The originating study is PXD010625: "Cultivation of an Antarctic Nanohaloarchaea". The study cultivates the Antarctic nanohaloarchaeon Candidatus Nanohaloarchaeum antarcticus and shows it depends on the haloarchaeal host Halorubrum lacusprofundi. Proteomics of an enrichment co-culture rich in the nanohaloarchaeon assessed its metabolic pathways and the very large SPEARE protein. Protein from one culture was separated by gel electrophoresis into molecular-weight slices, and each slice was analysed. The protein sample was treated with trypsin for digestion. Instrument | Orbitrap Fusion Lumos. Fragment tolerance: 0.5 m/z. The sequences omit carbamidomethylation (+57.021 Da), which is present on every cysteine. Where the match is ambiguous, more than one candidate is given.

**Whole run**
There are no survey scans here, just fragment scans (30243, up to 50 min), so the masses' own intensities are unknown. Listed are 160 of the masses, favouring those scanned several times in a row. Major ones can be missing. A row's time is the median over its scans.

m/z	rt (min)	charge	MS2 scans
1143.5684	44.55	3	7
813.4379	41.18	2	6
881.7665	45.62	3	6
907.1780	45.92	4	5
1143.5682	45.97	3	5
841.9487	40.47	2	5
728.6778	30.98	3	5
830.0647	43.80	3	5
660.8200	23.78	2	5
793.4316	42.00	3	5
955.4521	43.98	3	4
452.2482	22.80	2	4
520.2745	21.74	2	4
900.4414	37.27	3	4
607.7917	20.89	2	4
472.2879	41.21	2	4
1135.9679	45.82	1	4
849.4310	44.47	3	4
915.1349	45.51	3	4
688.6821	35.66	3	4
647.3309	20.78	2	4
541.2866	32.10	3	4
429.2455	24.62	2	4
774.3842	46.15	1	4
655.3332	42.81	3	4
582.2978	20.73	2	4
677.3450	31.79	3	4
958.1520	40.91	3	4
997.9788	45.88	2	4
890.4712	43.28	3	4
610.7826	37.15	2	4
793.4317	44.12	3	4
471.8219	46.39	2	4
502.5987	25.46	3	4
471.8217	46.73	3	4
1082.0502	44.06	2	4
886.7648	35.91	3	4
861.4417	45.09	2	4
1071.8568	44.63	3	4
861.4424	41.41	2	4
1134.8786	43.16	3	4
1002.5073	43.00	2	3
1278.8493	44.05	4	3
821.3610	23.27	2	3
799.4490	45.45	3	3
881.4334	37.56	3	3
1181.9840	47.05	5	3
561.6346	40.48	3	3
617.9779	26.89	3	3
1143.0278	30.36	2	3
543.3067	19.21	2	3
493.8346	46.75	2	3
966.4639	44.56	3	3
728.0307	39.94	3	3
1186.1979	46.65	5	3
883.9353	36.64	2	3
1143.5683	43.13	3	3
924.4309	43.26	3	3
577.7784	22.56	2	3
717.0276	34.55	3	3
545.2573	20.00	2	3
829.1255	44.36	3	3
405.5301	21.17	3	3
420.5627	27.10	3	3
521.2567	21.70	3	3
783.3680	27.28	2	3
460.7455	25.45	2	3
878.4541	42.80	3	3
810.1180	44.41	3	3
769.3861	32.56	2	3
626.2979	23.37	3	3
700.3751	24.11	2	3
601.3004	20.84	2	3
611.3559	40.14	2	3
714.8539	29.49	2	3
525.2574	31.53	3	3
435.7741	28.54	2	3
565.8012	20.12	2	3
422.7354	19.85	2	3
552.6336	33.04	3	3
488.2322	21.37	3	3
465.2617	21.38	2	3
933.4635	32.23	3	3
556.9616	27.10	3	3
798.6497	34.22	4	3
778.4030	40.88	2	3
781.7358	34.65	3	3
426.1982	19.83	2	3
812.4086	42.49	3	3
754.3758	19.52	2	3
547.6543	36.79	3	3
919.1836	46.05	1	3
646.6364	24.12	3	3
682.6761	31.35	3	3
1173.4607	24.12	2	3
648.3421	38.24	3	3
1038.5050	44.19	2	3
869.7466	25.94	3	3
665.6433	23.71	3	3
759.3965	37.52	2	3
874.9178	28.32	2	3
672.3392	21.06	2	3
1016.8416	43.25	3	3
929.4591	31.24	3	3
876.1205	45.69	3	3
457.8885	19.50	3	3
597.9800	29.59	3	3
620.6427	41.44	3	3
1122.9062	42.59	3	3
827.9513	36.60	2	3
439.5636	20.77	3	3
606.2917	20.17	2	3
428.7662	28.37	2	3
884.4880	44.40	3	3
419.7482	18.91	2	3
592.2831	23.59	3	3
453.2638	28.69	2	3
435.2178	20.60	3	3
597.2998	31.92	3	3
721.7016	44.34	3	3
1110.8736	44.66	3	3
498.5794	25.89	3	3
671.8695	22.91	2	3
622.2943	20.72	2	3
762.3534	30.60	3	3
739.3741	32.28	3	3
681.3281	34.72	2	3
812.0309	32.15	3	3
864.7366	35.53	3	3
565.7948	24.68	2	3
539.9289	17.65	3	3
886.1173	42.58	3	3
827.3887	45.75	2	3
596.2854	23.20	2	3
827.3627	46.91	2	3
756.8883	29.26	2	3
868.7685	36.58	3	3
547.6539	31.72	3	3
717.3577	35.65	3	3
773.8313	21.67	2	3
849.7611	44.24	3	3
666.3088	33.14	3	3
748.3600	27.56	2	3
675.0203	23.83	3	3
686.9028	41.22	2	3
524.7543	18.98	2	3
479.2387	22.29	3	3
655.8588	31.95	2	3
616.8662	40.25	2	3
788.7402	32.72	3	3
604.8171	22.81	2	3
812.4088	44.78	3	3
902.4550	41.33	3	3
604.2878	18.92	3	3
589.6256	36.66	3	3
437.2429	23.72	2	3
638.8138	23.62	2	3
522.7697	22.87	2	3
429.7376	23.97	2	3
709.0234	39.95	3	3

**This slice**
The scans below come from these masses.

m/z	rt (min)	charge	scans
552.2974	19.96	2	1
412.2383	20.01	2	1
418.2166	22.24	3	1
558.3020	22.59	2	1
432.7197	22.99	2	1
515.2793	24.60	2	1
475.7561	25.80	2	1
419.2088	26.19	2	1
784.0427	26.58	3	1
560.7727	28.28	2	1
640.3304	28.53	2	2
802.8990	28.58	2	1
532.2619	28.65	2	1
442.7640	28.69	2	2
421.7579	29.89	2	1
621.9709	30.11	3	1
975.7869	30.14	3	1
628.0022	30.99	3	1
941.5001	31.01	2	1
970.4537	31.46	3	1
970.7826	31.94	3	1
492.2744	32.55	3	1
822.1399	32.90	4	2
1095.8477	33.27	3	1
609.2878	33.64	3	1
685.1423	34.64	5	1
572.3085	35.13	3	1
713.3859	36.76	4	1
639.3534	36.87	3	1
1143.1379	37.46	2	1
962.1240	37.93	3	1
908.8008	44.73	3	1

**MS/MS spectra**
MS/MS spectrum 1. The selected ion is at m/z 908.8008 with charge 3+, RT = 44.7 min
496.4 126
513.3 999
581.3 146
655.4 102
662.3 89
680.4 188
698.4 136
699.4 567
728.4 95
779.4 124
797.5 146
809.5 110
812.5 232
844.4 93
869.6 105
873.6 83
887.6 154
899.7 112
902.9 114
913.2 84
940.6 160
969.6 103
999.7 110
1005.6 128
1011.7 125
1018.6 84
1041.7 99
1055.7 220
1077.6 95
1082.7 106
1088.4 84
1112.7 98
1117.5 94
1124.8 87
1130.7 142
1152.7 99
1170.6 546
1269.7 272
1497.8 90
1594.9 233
Candidate sequences:
- ETTPVAVVFDAPDLVDDQLWPQLR - 90%
Peak assignments: y4 513.3, y5 699.4, y9 1170.6, y10 1269.7, y13 1594.9, y6 812.5, y8 1055.7, b7-H2O 680.4, y7 940.6, b6-H2O 581.3, b8 797.5, b11 1130.7, b7 698.4, y4-NH3 496.4, b8-H2O 779.4, parent-H2O³⁺ 902.9, y9-H2O 1152.7, b11-H2O 1112.7, b14²⁺ 728.4, y12 1497.8

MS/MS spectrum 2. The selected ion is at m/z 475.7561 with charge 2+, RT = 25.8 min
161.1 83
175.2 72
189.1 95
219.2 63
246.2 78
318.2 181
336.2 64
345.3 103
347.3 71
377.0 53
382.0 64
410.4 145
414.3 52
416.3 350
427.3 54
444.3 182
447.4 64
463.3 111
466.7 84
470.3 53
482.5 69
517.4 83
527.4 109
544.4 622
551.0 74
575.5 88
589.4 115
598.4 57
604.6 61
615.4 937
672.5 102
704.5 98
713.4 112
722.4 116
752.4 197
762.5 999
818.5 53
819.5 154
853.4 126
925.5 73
Candidate sequences:
- STFAQAVAR - 99%
Peak assignments: y7 762.5, y6 615.4, y5 544.4, y4 416.3, b3-H2O 318.2, b6-NH3 589.4, y5-NH3 527.4, y3 345.3, b2 189.1, parent-H2O²⁺ 466.7, a2 161.1, b5-H2O 517.4, y2 246.2, y1 175.2, b3 336.2, y7²⁺ 382.0, y6-NH3 598.4

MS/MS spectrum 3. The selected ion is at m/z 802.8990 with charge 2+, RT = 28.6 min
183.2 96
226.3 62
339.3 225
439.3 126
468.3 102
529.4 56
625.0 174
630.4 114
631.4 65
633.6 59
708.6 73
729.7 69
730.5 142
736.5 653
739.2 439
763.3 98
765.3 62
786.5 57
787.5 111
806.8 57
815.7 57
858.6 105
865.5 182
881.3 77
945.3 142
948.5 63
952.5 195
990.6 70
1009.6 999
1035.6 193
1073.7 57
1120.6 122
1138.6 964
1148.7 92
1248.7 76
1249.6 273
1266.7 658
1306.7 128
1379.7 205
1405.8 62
Candidate sequences:
- GAPLQEGSEPSITYR - 99%
Peak assignments: y9 1009.6, y10 1138.6, y11 1266.7, y6 736.5, y13²⁺ 739.2, b13-H2O or y11-NH3 1249.6, b4 339.3, y12 1379.7, y8 952.5, b11-H2O 1035.6, y7 865.5, y11-H2O²⁺ 625.0, y3 439.3, y10-H2O 1120.6, b12-H2O 1148.7, y11-H2O 1248.7, b10-H2O 948.5, b3 226.3

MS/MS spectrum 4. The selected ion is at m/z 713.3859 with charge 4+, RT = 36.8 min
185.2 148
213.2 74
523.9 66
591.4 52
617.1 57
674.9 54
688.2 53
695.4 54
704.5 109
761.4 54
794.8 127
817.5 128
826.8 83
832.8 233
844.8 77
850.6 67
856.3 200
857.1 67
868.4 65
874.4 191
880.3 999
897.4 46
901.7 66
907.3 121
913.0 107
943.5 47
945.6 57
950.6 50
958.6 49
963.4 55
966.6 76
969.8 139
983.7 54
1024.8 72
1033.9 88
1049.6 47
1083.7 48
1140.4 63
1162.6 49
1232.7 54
Candidate sequences:
- LVAANTDVQHLVNIEADTKILMGQQK selected as M+1 - 99%
Peak assignments: y24³⁺ 880.3, y22³⁺ 832.8, y23³⁺ 856.3, a2 185.2, y17²⁺ 969.8, y7 817.5, y21³⁺ or y14²⁺ 794.8, y25-H2O³⁺ or y25-NH3³⁺ 907.3, y6 704.5, y25³⁺ 913.0, y18²⁺ 1033.9, y22-H2O³⁺ or y22-NH3³⁺ 826.8, b2 213.2, y9²⁺ 523.9, y8 945.6, y11²⁺ 617.1, y11 1232.7, y5 591.4, b11 1162.6, b10 1049.6

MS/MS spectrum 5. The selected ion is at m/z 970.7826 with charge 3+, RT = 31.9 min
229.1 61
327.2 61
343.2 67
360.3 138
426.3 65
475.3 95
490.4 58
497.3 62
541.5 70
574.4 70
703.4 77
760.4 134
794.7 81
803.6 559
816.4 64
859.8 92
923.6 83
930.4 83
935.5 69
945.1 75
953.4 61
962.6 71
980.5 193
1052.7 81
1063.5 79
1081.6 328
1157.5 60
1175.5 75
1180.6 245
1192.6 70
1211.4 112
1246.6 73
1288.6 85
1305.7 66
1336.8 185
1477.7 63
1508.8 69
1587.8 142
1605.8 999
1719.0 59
Candidate sequences:
- NNNFGMEEQQIPGDGVVTGYGEVN[Deamidated]GRK - 99%
Peak assignments: y16 1605.8, y16²⁺ 803.6, y10 1081.6, y11 1180.6, y9 980.5, y13 1336.8, y16-H2O 1587.8, y3 360.3, y7 760.4, y23²⁺ 1211.4, y4 475.3, y17²⁺ 859.8, b11-NH3 1288.6, y8 923.6, y16-H2O²⁺ 794.7, y20²⁺ 1052.7, y10-H2O 1063.5, y6 703.4, b10-NH3 1175.5, y9-H2O 962.6, y5 574.4, y10²⁺ 541.5, b10 1192.6, y15 1508.8, b3 343.2, b11 1305.7, b15²⁺ 816.4, b2 229.1, y17 1719.0, b4 490.4

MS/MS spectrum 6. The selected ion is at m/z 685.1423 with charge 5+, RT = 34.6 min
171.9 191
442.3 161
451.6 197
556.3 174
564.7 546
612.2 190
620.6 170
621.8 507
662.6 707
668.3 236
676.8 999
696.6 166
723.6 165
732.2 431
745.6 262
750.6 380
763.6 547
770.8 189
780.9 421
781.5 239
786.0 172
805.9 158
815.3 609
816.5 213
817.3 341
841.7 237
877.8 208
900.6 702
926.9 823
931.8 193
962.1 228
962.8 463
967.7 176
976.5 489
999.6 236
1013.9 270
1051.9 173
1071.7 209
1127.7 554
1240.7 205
Candidate sequences:
- VAVLDPNTHYHLEAAYGAMQIGAVHTPLNYR - 90%
Peak assignments: b17²⁺ 926.9, y5 662.6, y7 900.6, y10 1127.7, y6 763.6, y10²⁺ 564.7, y17³⁺ 621.8, b14²⁺ 780.9, y13²⁺ 750.6, y27³⁺ 1013.9, b13²⁺ 745.6, b24³⁺ 841.7, y8 999.6, b18²⁺ 962.1, y11 1240.7, y17²⁺ 931.8, y28³⁺ 1051.9, y14²⁺ 786.0

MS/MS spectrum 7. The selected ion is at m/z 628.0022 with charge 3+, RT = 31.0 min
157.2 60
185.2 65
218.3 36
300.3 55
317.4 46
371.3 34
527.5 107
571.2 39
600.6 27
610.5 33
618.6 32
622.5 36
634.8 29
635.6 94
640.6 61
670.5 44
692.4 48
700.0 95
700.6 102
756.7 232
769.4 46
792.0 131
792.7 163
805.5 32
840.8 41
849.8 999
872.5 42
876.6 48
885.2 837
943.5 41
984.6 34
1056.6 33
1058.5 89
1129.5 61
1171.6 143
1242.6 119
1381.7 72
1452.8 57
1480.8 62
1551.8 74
Candidate sequences:
- IADALEERGGDDIPIVAK - 99%
Peak assignments: y16²⁺ 849.8, y17²⁺ 885.2, y14²⁺ 756.7, y15²⁺ 792.0, b12 1242.6, y5 527.5, y13²⁺ 700.0, y12²⁺ 635.6, y13-NH3 1381.7, b2 185.2, y6 640.6, a2 157.2, b14 1452.8, b3 300.3, y3 317.4, y16-H2O²⁺ 840.8, y11²⁺ 571.2, y2 218.3, y10 984.6, b4 371.3

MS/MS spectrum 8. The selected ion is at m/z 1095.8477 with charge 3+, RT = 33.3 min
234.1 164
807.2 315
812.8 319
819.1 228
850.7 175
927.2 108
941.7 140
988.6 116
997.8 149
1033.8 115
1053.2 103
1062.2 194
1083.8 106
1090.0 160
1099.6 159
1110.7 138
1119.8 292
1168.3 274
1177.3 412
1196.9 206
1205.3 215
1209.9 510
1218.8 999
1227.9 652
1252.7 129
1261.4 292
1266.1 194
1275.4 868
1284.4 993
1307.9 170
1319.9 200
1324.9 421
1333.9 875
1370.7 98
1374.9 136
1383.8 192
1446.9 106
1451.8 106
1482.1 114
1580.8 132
Candidate sequences:
- EQLEGIEGHAHHIEHYLEDDTLVVESATN - 90%
Peak assignments: b21-H2O²⁺ 1218.8, b22²⁺ 1284.4, b23²⁺ 1333.9, b22-H2O²⁺ 1275.4, b21²⁺ 1227.9, b23-H2O²⁺ 1324.9, b20²⁺ 1177.3, b19²⁺ 1119.8, b21³⁺ 819.1, b18²⁺ 1062.2, y2 234.1, parent-H2O³⁺ 1090.0, b17²⁺ 997.8, b19-H2O²⁺ 1110.7, b14 1580.8, b17-H2O²⁺ or b26-H2O³⁺ 988.6, b13 1451.8, b18-H2O²⁺ or y28³⁺ 1053.2

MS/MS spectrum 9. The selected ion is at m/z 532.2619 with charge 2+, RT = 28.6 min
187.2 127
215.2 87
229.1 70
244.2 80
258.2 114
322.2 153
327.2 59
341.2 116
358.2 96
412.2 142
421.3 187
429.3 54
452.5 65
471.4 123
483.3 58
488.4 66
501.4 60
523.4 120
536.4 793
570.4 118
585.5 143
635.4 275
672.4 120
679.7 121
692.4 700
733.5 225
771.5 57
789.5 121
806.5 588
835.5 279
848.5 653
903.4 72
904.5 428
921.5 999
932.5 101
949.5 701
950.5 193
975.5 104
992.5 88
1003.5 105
Candidate sequences:
- AADNGVDVFR - 99%
Peak assignments: y8 921.5, y4 536.4, y6 692.4, y7 806.5, y8-NH3 904.5, y5 635.4, y3 421.3, y2 322.2, b5-NH3 412.2, y7-NH3 789.5, parent-H2O²⁺ 523.4, b3 258.2, y9-NH3 975.5, y9 992.5, y8-H2O 903.4, y8-H2O²⁺ 452.5, b5 429.3

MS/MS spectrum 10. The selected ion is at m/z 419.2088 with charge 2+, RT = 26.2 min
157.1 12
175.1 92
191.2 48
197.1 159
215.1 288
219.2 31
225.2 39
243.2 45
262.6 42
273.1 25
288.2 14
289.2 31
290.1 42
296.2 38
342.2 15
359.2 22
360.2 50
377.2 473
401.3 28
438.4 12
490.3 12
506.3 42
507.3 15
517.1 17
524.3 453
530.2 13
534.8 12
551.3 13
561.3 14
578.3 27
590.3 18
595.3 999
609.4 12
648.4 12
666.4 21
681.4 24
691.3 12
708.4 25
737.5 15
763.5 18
Candidate sequences:
- EIAFSDR - 99%
Peak assignments: y5 595.3, y3 377.2, y4 524.3, a2 215.1, y1 175.1, y3-NH3 360.2, b2 243.2, y2 290.1, y4²⁺ 262.6, y4-H2O 506.3, b2-H2O 225.2, b3-H2O 296.2, y5-H2O²⁺ 289.2, y5-NH3 578.3, y2-NH3 273.1, y6 708.4, y3-H2O 359.2, y4-H2O M+1 507.3

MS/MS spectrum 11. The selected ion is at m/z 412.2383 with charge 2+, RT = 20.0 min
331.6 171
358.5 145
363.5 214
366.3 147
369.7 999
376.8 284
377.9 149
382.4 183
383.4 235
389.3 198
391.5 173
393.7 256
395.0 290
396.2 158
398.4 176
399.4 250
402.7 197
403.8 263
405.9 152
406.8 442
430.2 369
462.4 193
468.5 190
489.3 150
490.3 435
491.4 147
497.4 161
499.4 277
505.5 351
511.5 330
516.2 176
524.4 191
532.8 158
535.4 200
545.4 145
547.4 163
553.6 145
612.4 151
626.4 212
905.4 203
Candidate sequences: no peptide assigned

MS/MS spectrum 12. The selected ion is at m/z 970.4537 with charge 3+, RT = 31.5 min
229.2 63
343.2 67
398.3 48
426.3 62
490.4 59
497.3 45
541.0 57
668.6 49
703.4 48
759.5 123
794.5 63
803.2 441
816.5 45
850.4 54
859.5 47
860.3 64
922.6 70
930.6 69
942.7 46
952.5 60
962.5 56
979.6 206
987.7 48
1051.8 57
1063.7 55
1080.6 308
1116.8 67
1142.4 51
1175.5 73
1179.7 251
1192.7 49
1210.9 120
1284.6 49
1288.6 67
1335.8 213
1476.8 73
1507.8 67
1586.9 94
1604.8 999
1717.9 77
Compared with scan 5, the neutral mass is about 0.99 Da lighter. Shared peaks include that scan's b2, b3, b10, b15²⁺, y10²⁺, y16²⁺, y17²⁺ and y23²⁺.
Candidate sequences:
- NNNFGMEEQQIPGDGVVTGYGEVNGRK - 99%
Peak assignments: y16 1604.8, y16²⁺ 803.2, y10 1080.6, y11 1179.7, y13 1335.8, y9 979.6, y7 759.5, y23²⁺ 1210.9, y16-H2O 1586.9, y17 1717.9, b10-NH3 1175.5, y8 922.6, b3 343.2, y15 1507.8, y21²⁺ 1116.8, b11-NH3 1288.6, b2 229.2, y10²⁺ 541.0, y9-NH3 962.5, y10-NH3 1063.7, b10 1192.7, y13²⁺ 668.6, y19²⁺ 987.7, y17²⁺ 859.5, b15²⁺ 816.5

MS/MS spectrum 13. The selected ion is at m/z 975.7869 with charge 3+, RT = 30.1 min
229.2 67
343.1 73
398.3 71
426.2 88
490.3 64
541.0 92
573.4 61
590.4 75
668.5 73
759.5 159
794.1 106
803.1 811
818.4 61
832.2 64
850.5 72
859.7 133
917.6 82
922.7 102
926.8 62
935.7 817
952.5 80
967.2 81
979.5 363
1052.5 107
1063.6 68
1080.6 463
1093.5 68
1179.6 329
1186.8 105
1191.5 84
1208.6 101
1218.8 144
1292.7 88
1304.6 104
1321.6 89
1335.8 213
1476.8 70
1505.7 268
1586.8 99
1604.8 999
Against scan 12, the neutral mass is about 16.00 Da heavier. The peaks in common include that scan's y9, y10, y11, y13, y13²⁺, y16, y16²⁺ and y17²⁺. Moved by the same mass, divided by the ion's charge: that scan's b10 to 1208.6, y23²⁺ to 1218.8.
Candidate sequences:
- NNNFGM[Oxidation]EEQQIPGDGVVTGYGEVNGRK - 99%
Peak assignments: y16 1604.8, y16²⁺ 803.1, y10 1080.6, y9 979.5, y11 1179.6, y13 1335.8, y7 759.5, y23²⁺ 1218.8, y17²⁺ 859.7, y16-H2O²⁺ or y22³⁺ 794.1, b11-NH3 1304.6, y8 922.7, b10 1208.6, y16-H2O 1586.8, y10²⁺ or b9²⁺ 541.0, b11 1321.6, b10-NH3 1191.5, b8 952.5, y11²⁺ 590.4, y13²⁺ 668.5, b3 343.1, y17-H2O²⁺ 850.5, b2 229.2, y5 573.4

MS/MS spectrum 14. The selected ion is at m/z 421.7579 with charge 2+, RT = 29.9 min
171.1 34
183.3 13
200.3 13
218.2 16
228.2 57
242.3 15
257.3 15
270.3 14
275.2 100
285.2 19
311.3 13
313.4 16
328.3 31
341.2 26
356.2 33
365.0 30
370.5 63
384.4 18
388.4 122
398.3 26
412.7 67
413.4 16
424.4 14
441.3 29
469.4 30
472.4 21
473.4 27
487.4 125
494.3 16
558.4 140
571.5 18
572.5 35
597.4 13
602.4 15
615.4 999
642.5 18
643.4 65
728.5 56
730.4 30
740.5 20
Candidate sequences:
- GGLGAVLGAK - 99%
Peak assignments: y7 615.4, y6 558.4, y5 487.4, y4 388.4, y3 275.2, b3 228.2, y8 728.5, b5 356.2, a5 328.3, y5-H2O 469.4, y8²⁺ 365.0, y2 218.2

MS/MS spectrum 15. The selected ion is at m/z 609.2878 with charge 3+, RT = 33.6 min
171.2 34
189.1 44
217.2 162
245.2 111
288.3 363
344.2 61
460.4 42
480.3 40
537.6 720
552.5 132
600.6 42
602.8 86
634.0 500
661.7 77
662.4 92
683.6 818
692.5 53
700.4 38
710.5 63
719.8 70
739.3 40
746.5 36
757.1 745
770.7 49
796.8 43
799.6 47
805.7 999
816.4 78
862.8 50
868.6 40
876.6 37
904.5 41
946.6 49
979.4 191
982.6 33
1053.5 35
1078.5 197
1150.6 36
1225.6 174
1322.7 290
Candidate sequences:
- TDPFVYGWERDGDLR - 99%
Peak assignments: y13²⁺ 805.7, y11²⁺ 683.6, y12²⁺ 757.1, y13³⁺ 537.6, y10²⁺ 634.0, y2 288.3, b2 217.2, y9²⁺ 552.5, y14²⁺ 862.8, a2 189.1, y4 460.4

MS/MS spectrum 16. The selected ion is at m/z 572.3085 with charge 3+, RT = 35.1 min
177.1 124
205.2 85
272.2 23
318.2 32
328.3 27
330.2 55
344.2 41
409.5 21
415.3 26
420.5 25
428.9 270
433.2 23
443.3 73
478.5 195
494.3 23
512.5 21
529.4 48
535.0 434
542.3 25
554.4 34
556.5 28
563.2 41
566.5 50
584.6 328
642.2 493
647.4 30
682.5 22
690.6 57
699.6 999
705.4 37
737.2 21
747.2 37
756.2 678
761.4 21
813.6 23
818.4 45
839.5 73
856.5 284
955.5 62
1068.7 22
Candidate sequences:
- GFLDDVIVPTETRPR - 99%
Peak assignments: y12²⁺ 699.6, y13²⁺ 756.2, y11²⁺ 642.2, y9²⁺ 535.0, y10²⁺ 584.6, y7 856.5, y7²⁺ 428.9, y8²⁺ 478.5, a2 177.1, b2 205.2, y7-NH3 839.5, y8 955.5, b3 318.2, b6 647.4, b4-H2O 415.3, y2 272.2, b4 433.2, y9 1068.7

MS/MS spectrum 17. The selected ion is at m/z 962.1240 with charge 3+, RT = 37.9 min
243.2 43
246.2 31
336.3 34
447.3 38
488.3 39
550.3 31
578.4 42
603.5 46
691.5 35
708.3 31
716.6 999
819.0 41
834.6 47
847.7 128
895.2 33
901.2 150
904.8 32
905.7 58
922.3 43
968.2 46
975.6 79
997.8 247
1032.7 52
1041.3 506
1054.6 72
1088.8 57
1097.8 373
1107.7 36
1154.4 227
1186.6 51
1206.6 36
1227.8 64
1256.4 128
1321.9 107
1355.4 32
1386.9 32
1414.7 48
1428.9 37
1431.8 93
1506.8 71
Candidate sequences:
- IEMGFLLSGQDFDPETEPRSPYEAR - 99%
Peak assignments: y12²⁺ 716.6, y18²⁺ 1041.3, y19²⁺ 1097.8, y17²⁺ 997.8, y20²⁺ 1154.4, y14²⁺ 847.7, y22²⁺ 1256.4, y23²⁺ 1321.9, y12 1431.8, y8 975.6, y21²⁺ 1227.8, y19-H2O²⁺ 1088.8, y12-NH3 1414.7, y10²⁺ 603.5, b2 243.2, b5 578.4, y21³⁺ 819.0, y8²⁺ 488.3, b6 691.5, y15²⁺ 904.8, y2 246.2, a5 550.3

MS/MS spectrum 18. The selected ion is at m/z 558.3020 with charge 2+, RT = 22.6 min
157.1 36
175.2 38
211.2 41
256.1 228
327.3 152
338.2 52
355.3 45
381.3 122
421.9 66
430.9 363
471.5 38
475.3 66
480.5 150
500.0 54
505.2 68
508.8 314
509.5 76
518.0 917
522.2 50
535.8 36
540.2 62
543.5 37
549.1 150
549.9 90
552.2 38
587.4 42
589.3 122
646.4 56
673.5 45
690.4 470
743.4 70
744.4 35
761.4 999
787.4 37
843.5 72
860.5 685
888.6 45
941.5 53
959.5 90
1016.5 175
Candidate sequences:
- VGVVATNHYR - 99%
Peak assignments: y6 761.4, y7 860.5, y5 690.4, y7²⁺ 430.9, y9²⁺ 508.8, b3 256.1, y9 1016.5, a4 327.3, y8²⁺ 480.5, parent-H2O²⁺ 549.1, y6²⁺ 381.3, y4 589.3, y8 959.5, y7-NH3 843.5, y6-H2O 743.4, y3 475.3, y2 338.2, b4 355.3, y1 175.2

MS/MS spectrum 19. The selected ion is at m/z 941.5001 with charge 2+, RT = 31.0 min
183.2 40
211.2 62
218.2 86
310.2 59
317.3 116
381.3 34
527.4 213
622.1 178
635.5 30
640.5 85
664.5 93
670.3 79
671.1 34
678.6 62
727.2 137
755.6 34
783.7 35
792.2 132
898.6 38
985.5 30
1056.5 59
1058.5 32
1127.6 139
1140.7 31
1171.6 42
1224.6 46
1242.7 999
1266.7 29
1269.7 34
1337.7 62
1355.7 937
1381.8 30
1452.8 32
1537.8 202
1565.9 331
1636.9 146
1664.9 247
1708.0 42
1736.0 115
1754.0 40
The same neutral mass as scan 7, at another charge and at about the same time. Recurring here: that scan's b12, b14, y2, y3, y5, y6, y12²⁺ and y15²⁺.
Candidate sequences:
- IADALEERGGDDIPIVAK - 99%
Peak assignments: b12 1242.7, b13 1355.7, b15 1565.9, b16 1664.9, y5 527.4, a15 1537.8, b12²⁺ 622.1, a16 1636.9, b11 1127.6, b14²⁺ 727.2, y15²⁺ 792.2, y3 317.3, b17 1736.0, y2 218.2, y6 640.5, b13²⁺ 678.6, b13-H2O 1337.7, b12-H2O 1224.6, a17 1708.0, b8 898.6, y7 755.6, y12 1269.7, b14 1452.8, y11 1140.7, y12²⁺ 635.5, y13-NH3 1381.8

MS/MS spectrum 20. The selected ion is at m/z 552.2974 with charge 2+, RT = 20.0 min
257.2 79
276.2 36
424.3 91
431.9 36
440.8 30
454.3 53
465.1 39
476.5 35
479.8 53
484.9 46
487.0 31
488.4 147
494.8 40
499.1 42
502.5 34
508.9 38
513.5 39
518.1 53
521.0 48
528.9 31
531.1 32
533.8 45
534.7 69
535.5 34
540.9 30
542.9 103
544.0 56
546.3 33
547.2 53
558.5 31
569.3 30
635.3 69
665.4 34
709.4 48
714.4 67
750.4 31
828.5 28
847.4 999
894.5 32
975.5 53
Candidate sequences:
- KKPDVMETR - 98%
Peak assignments: y7 847.4, y8²⁺ 488.4, parent-H2O²⁺ 542.9, y7²⁺ 424.3, b2 257.2, y5 635.3, y8 975.5, y2 276.2, y6 750.4, b7 828.5

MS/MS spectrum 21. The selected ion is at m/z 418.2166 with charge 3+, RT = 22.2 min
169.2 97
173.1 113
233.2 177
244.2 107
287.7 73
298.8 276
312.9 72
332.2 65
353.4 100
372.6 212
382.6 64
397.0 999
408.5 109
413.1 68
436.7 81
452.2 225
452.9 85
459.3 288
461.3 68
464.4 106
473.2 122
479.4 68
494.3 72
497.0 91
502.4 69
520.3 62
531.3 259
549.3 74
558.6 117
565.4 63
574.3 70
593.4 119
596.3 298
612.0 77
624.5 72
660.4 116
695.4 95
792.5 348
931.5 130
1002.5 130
Candidate sequences: no peptide assigned

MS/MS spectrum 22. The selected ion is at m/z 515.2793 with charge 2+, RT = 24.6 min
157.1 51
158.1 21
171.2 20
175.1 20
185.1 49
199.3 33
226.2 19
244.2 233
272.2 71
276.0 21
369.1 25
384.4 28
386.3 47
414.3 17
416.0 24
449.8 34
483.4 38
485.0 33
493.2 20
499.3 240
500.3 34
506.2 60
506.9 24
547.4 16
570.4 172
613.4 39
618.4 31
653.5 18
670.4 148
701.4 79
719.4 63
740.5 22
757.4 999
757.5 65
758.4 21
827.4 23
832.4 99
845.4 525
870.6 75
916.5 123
Candidate sequences:
- LASGMAPVQR - 99%
Peak assignments: y8 845.4, y4 499.3, a3 244.2, y5 570.4, y9 916.5, y6 701.4, b3 272.2, b2 185.1, y4 M+1 500.3, y3-H2O 384.4, y7-H2O 740.5, y1 175.1

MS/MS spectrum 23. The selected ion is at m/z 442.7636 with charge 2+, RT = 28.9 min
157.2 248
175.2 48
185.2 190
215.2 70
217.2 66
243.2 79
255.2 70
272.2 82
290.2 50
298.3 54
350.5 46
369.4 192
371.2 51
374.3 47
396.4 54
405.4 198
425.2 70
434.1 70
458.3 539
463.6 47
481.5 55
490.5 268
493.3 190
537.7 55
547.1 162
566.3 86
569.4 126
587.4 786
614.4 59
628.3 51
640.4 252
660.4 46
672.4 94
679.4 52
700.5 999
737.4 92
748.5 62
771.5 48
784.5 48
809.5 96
Candidate sequences:
- ALLESVPR - 99%
Peak assignments: y6 700.5, y5 587.4, y4 458.3, a2 or y1-H2O 157.2, b2 185.2, y5-H2O 569.4, y2 272.2, y2-NH3 255.2, b3 298.3, y3 371.2, y1 175.2

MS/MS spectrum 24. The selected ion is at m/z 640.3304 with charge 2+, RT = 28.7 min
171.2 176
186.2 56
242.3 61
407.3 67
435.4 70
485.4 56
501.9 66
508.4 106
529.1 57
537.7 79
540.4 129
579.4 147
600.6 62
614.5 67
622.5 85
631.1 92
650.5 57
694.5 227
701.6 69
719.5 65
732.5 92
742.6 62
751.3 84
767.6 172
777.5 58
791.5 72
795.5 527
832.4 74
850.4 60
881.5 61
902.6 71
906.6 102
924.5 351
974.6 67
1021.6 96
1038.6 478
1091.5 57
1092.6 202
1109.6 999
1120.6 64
Candidate sequences:
- AVANETDATFIK - 99%
Peak assignments: y10 1109.6, y7 795.5, y9 1038.6, y8 924.5, y6 694.5, y10-NH3 1092.6, b2 171.2, y5 579.4, y4 508.4, y8-H2O 906.6, y9-NH3 1021.6, parent-H2O²⁺ 631.1, b7 701.6, y3 407.3, y7-H2O 777.5, y10-H2O 1091.5, b5 485.4

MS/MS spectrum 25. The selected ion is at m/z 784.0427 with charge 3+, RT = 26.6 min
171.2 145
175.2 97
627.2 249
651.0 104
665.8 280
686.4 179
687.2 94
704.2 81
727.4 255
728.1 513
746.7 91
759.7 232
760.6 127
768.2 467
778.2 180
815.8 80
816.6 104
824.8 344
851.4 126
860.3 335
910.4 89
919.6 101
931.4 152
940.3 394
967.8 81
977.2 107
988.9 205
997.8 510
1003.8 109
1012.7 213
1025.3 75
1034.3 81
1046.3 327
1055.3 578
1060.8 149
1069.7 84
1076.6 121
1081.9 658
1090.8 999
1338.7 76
Candidate sequences:
- AVADDCALYACASNRNPGIRR - 99%
Peak assignments: y19²⁺ 1090.8, y18²⁺ 1055.3, y17²⁺ 997.8, y13²⁺ 768.2, y16²⁺ 940.3, y14²⁺ 824.8, y15²⁺ 860.3, y19³⁺ 727.4, y16³⁺ 627.2, parent-H2O³⁺ 778.2, y12²⁺ 686.4, b2 171.2, y11²⁺ 651.0, y1 175.2, y9 1069.7

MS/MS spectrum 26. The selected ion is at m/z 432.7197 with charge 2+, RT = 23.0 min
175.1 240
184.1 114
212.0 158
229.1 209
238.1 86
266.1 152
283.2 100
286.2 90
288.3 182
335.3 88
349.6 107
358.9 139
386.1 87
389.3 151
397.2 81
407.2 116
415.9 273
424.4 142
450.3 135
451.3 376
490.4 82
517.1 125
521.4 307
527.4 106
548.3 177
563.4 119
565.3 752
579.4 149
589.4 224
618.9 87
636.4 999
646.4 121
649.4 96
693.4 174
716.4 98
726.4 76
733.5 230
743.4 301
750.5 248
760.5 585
Candidate sequences:
- NNANYLR - 98%
Peak assignments: y5 636.4, y4 565.3, y3 451.3, y6 750.5, y1 175.1, b2 229.1, y2 288.3, y4-NH3 548.3, b2-NH3 212.0, b3-NH3 or y4²⁺ 283.2, b4-NH3 397.2

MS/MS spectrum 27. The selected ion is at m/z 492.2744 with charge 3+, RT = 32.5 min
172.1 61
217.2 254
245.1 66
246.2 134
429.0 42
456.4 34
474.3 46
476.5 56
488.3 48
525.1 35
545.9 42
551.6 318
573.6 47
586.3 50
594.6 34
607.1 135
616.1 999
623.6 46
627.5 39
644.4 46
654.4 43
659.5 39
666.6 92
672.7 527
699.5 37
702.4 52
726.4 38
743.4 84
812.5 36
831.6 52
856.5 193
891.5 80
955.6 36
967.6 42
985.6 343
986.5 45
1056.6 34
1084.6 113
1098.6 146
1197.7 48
Candidate sequences:
- MLEGGRPFVLEVK - 99%
Peak assignments: y11²⁺ 616.1, y12²⁺ 672.7, y10²⁺ 551.6, a2 217.2, y11-H2O²⁺ or b11-NH3²⁺ 607.1, y2 246.2, y10-NH3 1084.6, b2 245.1, y7 831.6, b6 644.4

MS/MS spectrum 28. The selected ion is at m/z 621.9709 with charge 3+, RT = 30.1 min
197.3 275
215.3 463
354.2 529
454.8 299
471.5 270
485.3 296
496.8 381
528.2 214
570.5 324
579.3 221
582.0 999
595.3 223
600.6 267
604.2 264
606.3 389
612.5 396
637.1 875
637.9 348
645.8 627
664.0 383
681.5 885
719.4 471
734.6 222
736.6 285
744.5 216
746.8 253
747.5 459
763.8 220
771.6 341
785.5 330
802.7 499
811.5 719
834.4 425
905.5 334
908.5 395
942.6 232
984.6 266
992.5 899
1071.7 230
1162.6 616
Candidate sequences:
- EIEMAQGLSADIKTKDD - 99%
Peak assignments: y11²⁺ 582.0, y9 992.5, y13²⁺ 681.5, y15²⁺ 811.5, y12²⁺ 645.8, y11 1162.6, y6 719.4, y7 834.4, y5 606.3, y9²⁺ 496.8, y8 905.5, y13³⁺ 454.8, y14²⁺ 746.8, y16³⁺ 579.3, b14²⁺ 744.5

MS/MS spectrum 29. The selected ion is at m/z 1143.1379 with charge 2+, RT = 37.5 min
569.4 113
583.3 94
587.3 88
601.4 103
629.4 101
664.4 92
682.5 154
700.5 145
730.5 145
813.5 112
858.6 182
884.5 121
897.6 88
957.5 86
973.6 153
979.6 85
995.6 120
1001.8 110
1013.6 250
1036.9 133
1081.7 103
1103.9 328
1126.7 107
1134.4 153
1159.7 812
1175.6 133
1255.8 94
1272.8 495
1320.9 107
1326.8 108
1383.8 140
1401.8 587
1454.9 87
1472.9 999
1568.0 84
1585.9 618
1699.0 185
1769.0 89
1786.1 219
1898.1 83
Candidate sequences:
- VLASESLLAEIGEDKTLQQLK - 99%
Peak assignments: y13 1472.9, y10 1159.7, y14 1585.9, y12 1401.8, y11 1272.8, b10 1013.6, y16 1786.1, y15 1699.0, y7 858.6, b7-H2O 682.5, parent-H2O²⁺ 1134.4, y8 973.6, y6 730.5, b7 700.5, y12-H2O 1383.8, b9 884.5, b10-H2O 995.6, b6-H2O 569.4, b8 813.5, y18²⁺ 1001.8, b11 1126.7, y5 629.4, y11-NH3 1255.8, y16-NH3 1769.0, b6 587.3, y13-H2O 1454.9, y14-H2O 1568.0, b18 1898.1

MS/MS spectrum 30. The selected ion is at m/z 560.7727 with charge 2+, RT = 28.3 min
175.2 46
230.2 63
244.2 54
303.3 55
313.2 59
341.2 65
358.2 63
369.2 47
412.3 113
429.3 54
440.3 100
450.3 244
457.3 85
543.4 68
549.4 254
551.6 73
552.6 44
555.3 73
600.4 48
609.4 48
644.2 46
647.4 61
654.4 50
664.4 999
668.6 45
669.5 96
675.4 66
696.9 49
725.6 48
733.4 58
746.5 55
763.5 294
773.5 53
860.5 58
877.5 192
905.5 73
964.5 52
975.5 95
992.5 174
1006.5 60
Candidate sequences:
- GADNVDVFQR - 99%
Peak assignments: y5 664.4, y6 763.5, y4 549.4, y3 450.3, y7 877.5, y8 992.5, b5-NH3 440.3, y8-NH3 975.5, b5 457.3, b6-NH3 555.3, b4-NH3 341.2, b4 358.2, y5-NH3 647.4, y7-NH3 860.5, y2 303.3, y6-NH3 746.5, b3 244.2, a5 429.3, b7-NH3 654.4, y1 175.2

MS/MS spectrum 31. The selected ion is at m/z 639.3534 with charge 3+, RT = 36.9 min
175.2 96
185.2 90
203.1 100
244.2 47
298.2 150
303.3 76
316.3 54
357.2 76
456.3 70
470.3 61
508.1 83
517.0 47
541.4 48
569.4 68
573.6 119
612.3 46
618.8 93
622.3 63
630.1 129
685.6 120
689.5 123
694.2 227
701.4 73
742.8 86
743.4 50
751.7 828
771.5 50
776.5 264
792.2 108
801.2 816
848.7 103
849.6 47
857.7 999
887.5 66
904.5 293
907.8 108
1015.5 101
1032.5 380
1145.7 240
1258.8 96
Candidate sequences:
- TTLVDQLLQQSGTLDRK - 99%
Peak assignments: y15²⁺ 857.7, y13²⁺ 751.7, y14²⁺ 801.2, y9 1032.5, y8 904.5, y7 776.5, y10 1145.7, y12²⁺ 694.2, b3-H2O 298.2, y11²⁺ 630.1, y6 689.5, y10²⁺ 573.6, y14-H2O²⁺ 792.2, y16²⁺ 907.8, y15-H2O²⁺ 848.7, y9-NH3 1015.5, b2 203.1, y11 1258.8, a2 175.2, b2-H2O 185.2, y2 303.3, y8-NH3 887.5, b3 316.3, a7 743.4, b7 771.5, y9²⁺ 517.0

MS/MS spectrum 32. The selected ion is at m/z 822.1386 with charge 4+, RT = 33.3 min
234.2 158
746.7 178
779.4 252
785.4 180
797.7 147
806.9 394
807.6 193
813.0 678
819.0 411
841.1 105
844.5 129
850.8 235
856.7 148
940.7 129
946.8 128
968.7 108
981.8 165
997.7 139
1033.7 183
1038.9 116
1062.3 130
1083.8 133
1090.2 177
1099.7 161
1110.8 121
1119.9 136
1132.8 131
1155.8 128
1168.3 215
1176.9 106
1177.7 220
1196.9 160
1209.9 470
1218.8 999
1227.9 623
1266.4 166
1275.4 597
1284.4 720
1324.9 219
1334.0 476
The same neutral mass as scan 8, in a different charge state and at about the same time. Recurring here: scan 8's b18²⁺, b19²⁺, b20²⁺, b21²⁺, b21³⁺, b22²⁺, b23²⁺ and y2.
Candidate sequences:
- EQLEGIEGHAHHIEHYLEDDTLVVESATN - 90%
Peak assignments: b21-H2O²⁺ 1218.8, b22²⁺ 1284.4, b21²⁺ 1227.9, b23²⁺ 1334.0, b21³⁺ 819.0, b20-H2O²⁺ 1168.3, y2 234.2, b17²⁺ 997.7, b19²⁺ 1119.9, b18²⁺ 1062.3, y15-H2O²⁺ 844.5, b20²⁺ 1176.9

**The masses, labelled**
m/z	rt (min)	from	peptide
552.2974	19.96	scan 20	KKPDVMETR
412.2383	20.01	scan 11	no label
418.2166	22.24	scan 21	no label
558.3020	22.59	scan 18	VGVVATNHYR
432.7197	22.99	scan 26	NNANYLR
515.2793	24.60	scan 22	LASGMAPVQR
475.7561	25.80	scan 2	STFAQAVAR
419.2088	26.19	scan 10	EIAFSDR
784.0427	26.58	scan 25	AVADDCALYACASNRNPGIRR
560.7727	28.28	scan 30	GADNVDVFQR
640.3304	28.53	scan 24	AVANETDATFIK
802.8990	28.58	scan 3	GAPLQEGSEPSITYR
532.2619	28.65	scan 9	AADNGVDVFR
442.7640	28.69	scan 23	ALLESVPR
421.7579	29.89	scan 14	GGLGAVLGAK
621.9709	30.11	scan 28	EIEMAQGLSADIKTKDD
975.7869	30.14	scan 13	NNNFGM[Oxidation]EEQQIPGDGVVTGYGEVNGRK
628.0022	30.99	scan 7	IADALEERGGDDIPIVAK
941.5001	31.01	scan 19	IADALEERGGDDIPIVAK
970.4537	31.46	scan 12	NNNFGMEEQQIPGDGVVTGYGEVNGRK
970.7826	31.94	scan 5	NNNFGMEEQQIPGDGVVTGYGEVN[Deamidated]GRK
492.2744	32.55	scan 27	MLEGGRPFVLEVK
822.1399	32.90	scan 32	EQLEGIEGHAHHIEHYLEDDTLVVESATN
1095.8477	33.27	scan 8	EQLEGIEGHAHHIEHYLEDDTLVVESATN
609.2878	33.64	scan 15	TDPFVYGWERDGDLR
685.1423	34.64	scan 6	VAVLDPNTHYHLEAAYGAMQIGAVHTPLNYR
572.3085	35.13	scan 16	GFLDDVIVPTETRPR
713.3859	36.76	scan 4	LVAANTDVQHLVNIEADTKILMGQQK selected as M+1
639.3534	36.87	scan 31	TTLVDQLLQQSGTLDRK
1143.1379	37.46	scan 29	VLASESLLAEIGEDKTLQQLK
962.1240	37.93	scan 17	IEMGFLLSGQDFDPETEPRSPYEAR
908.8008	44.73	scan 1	ETTPVAVVFDAPDLVDDQLWPQLR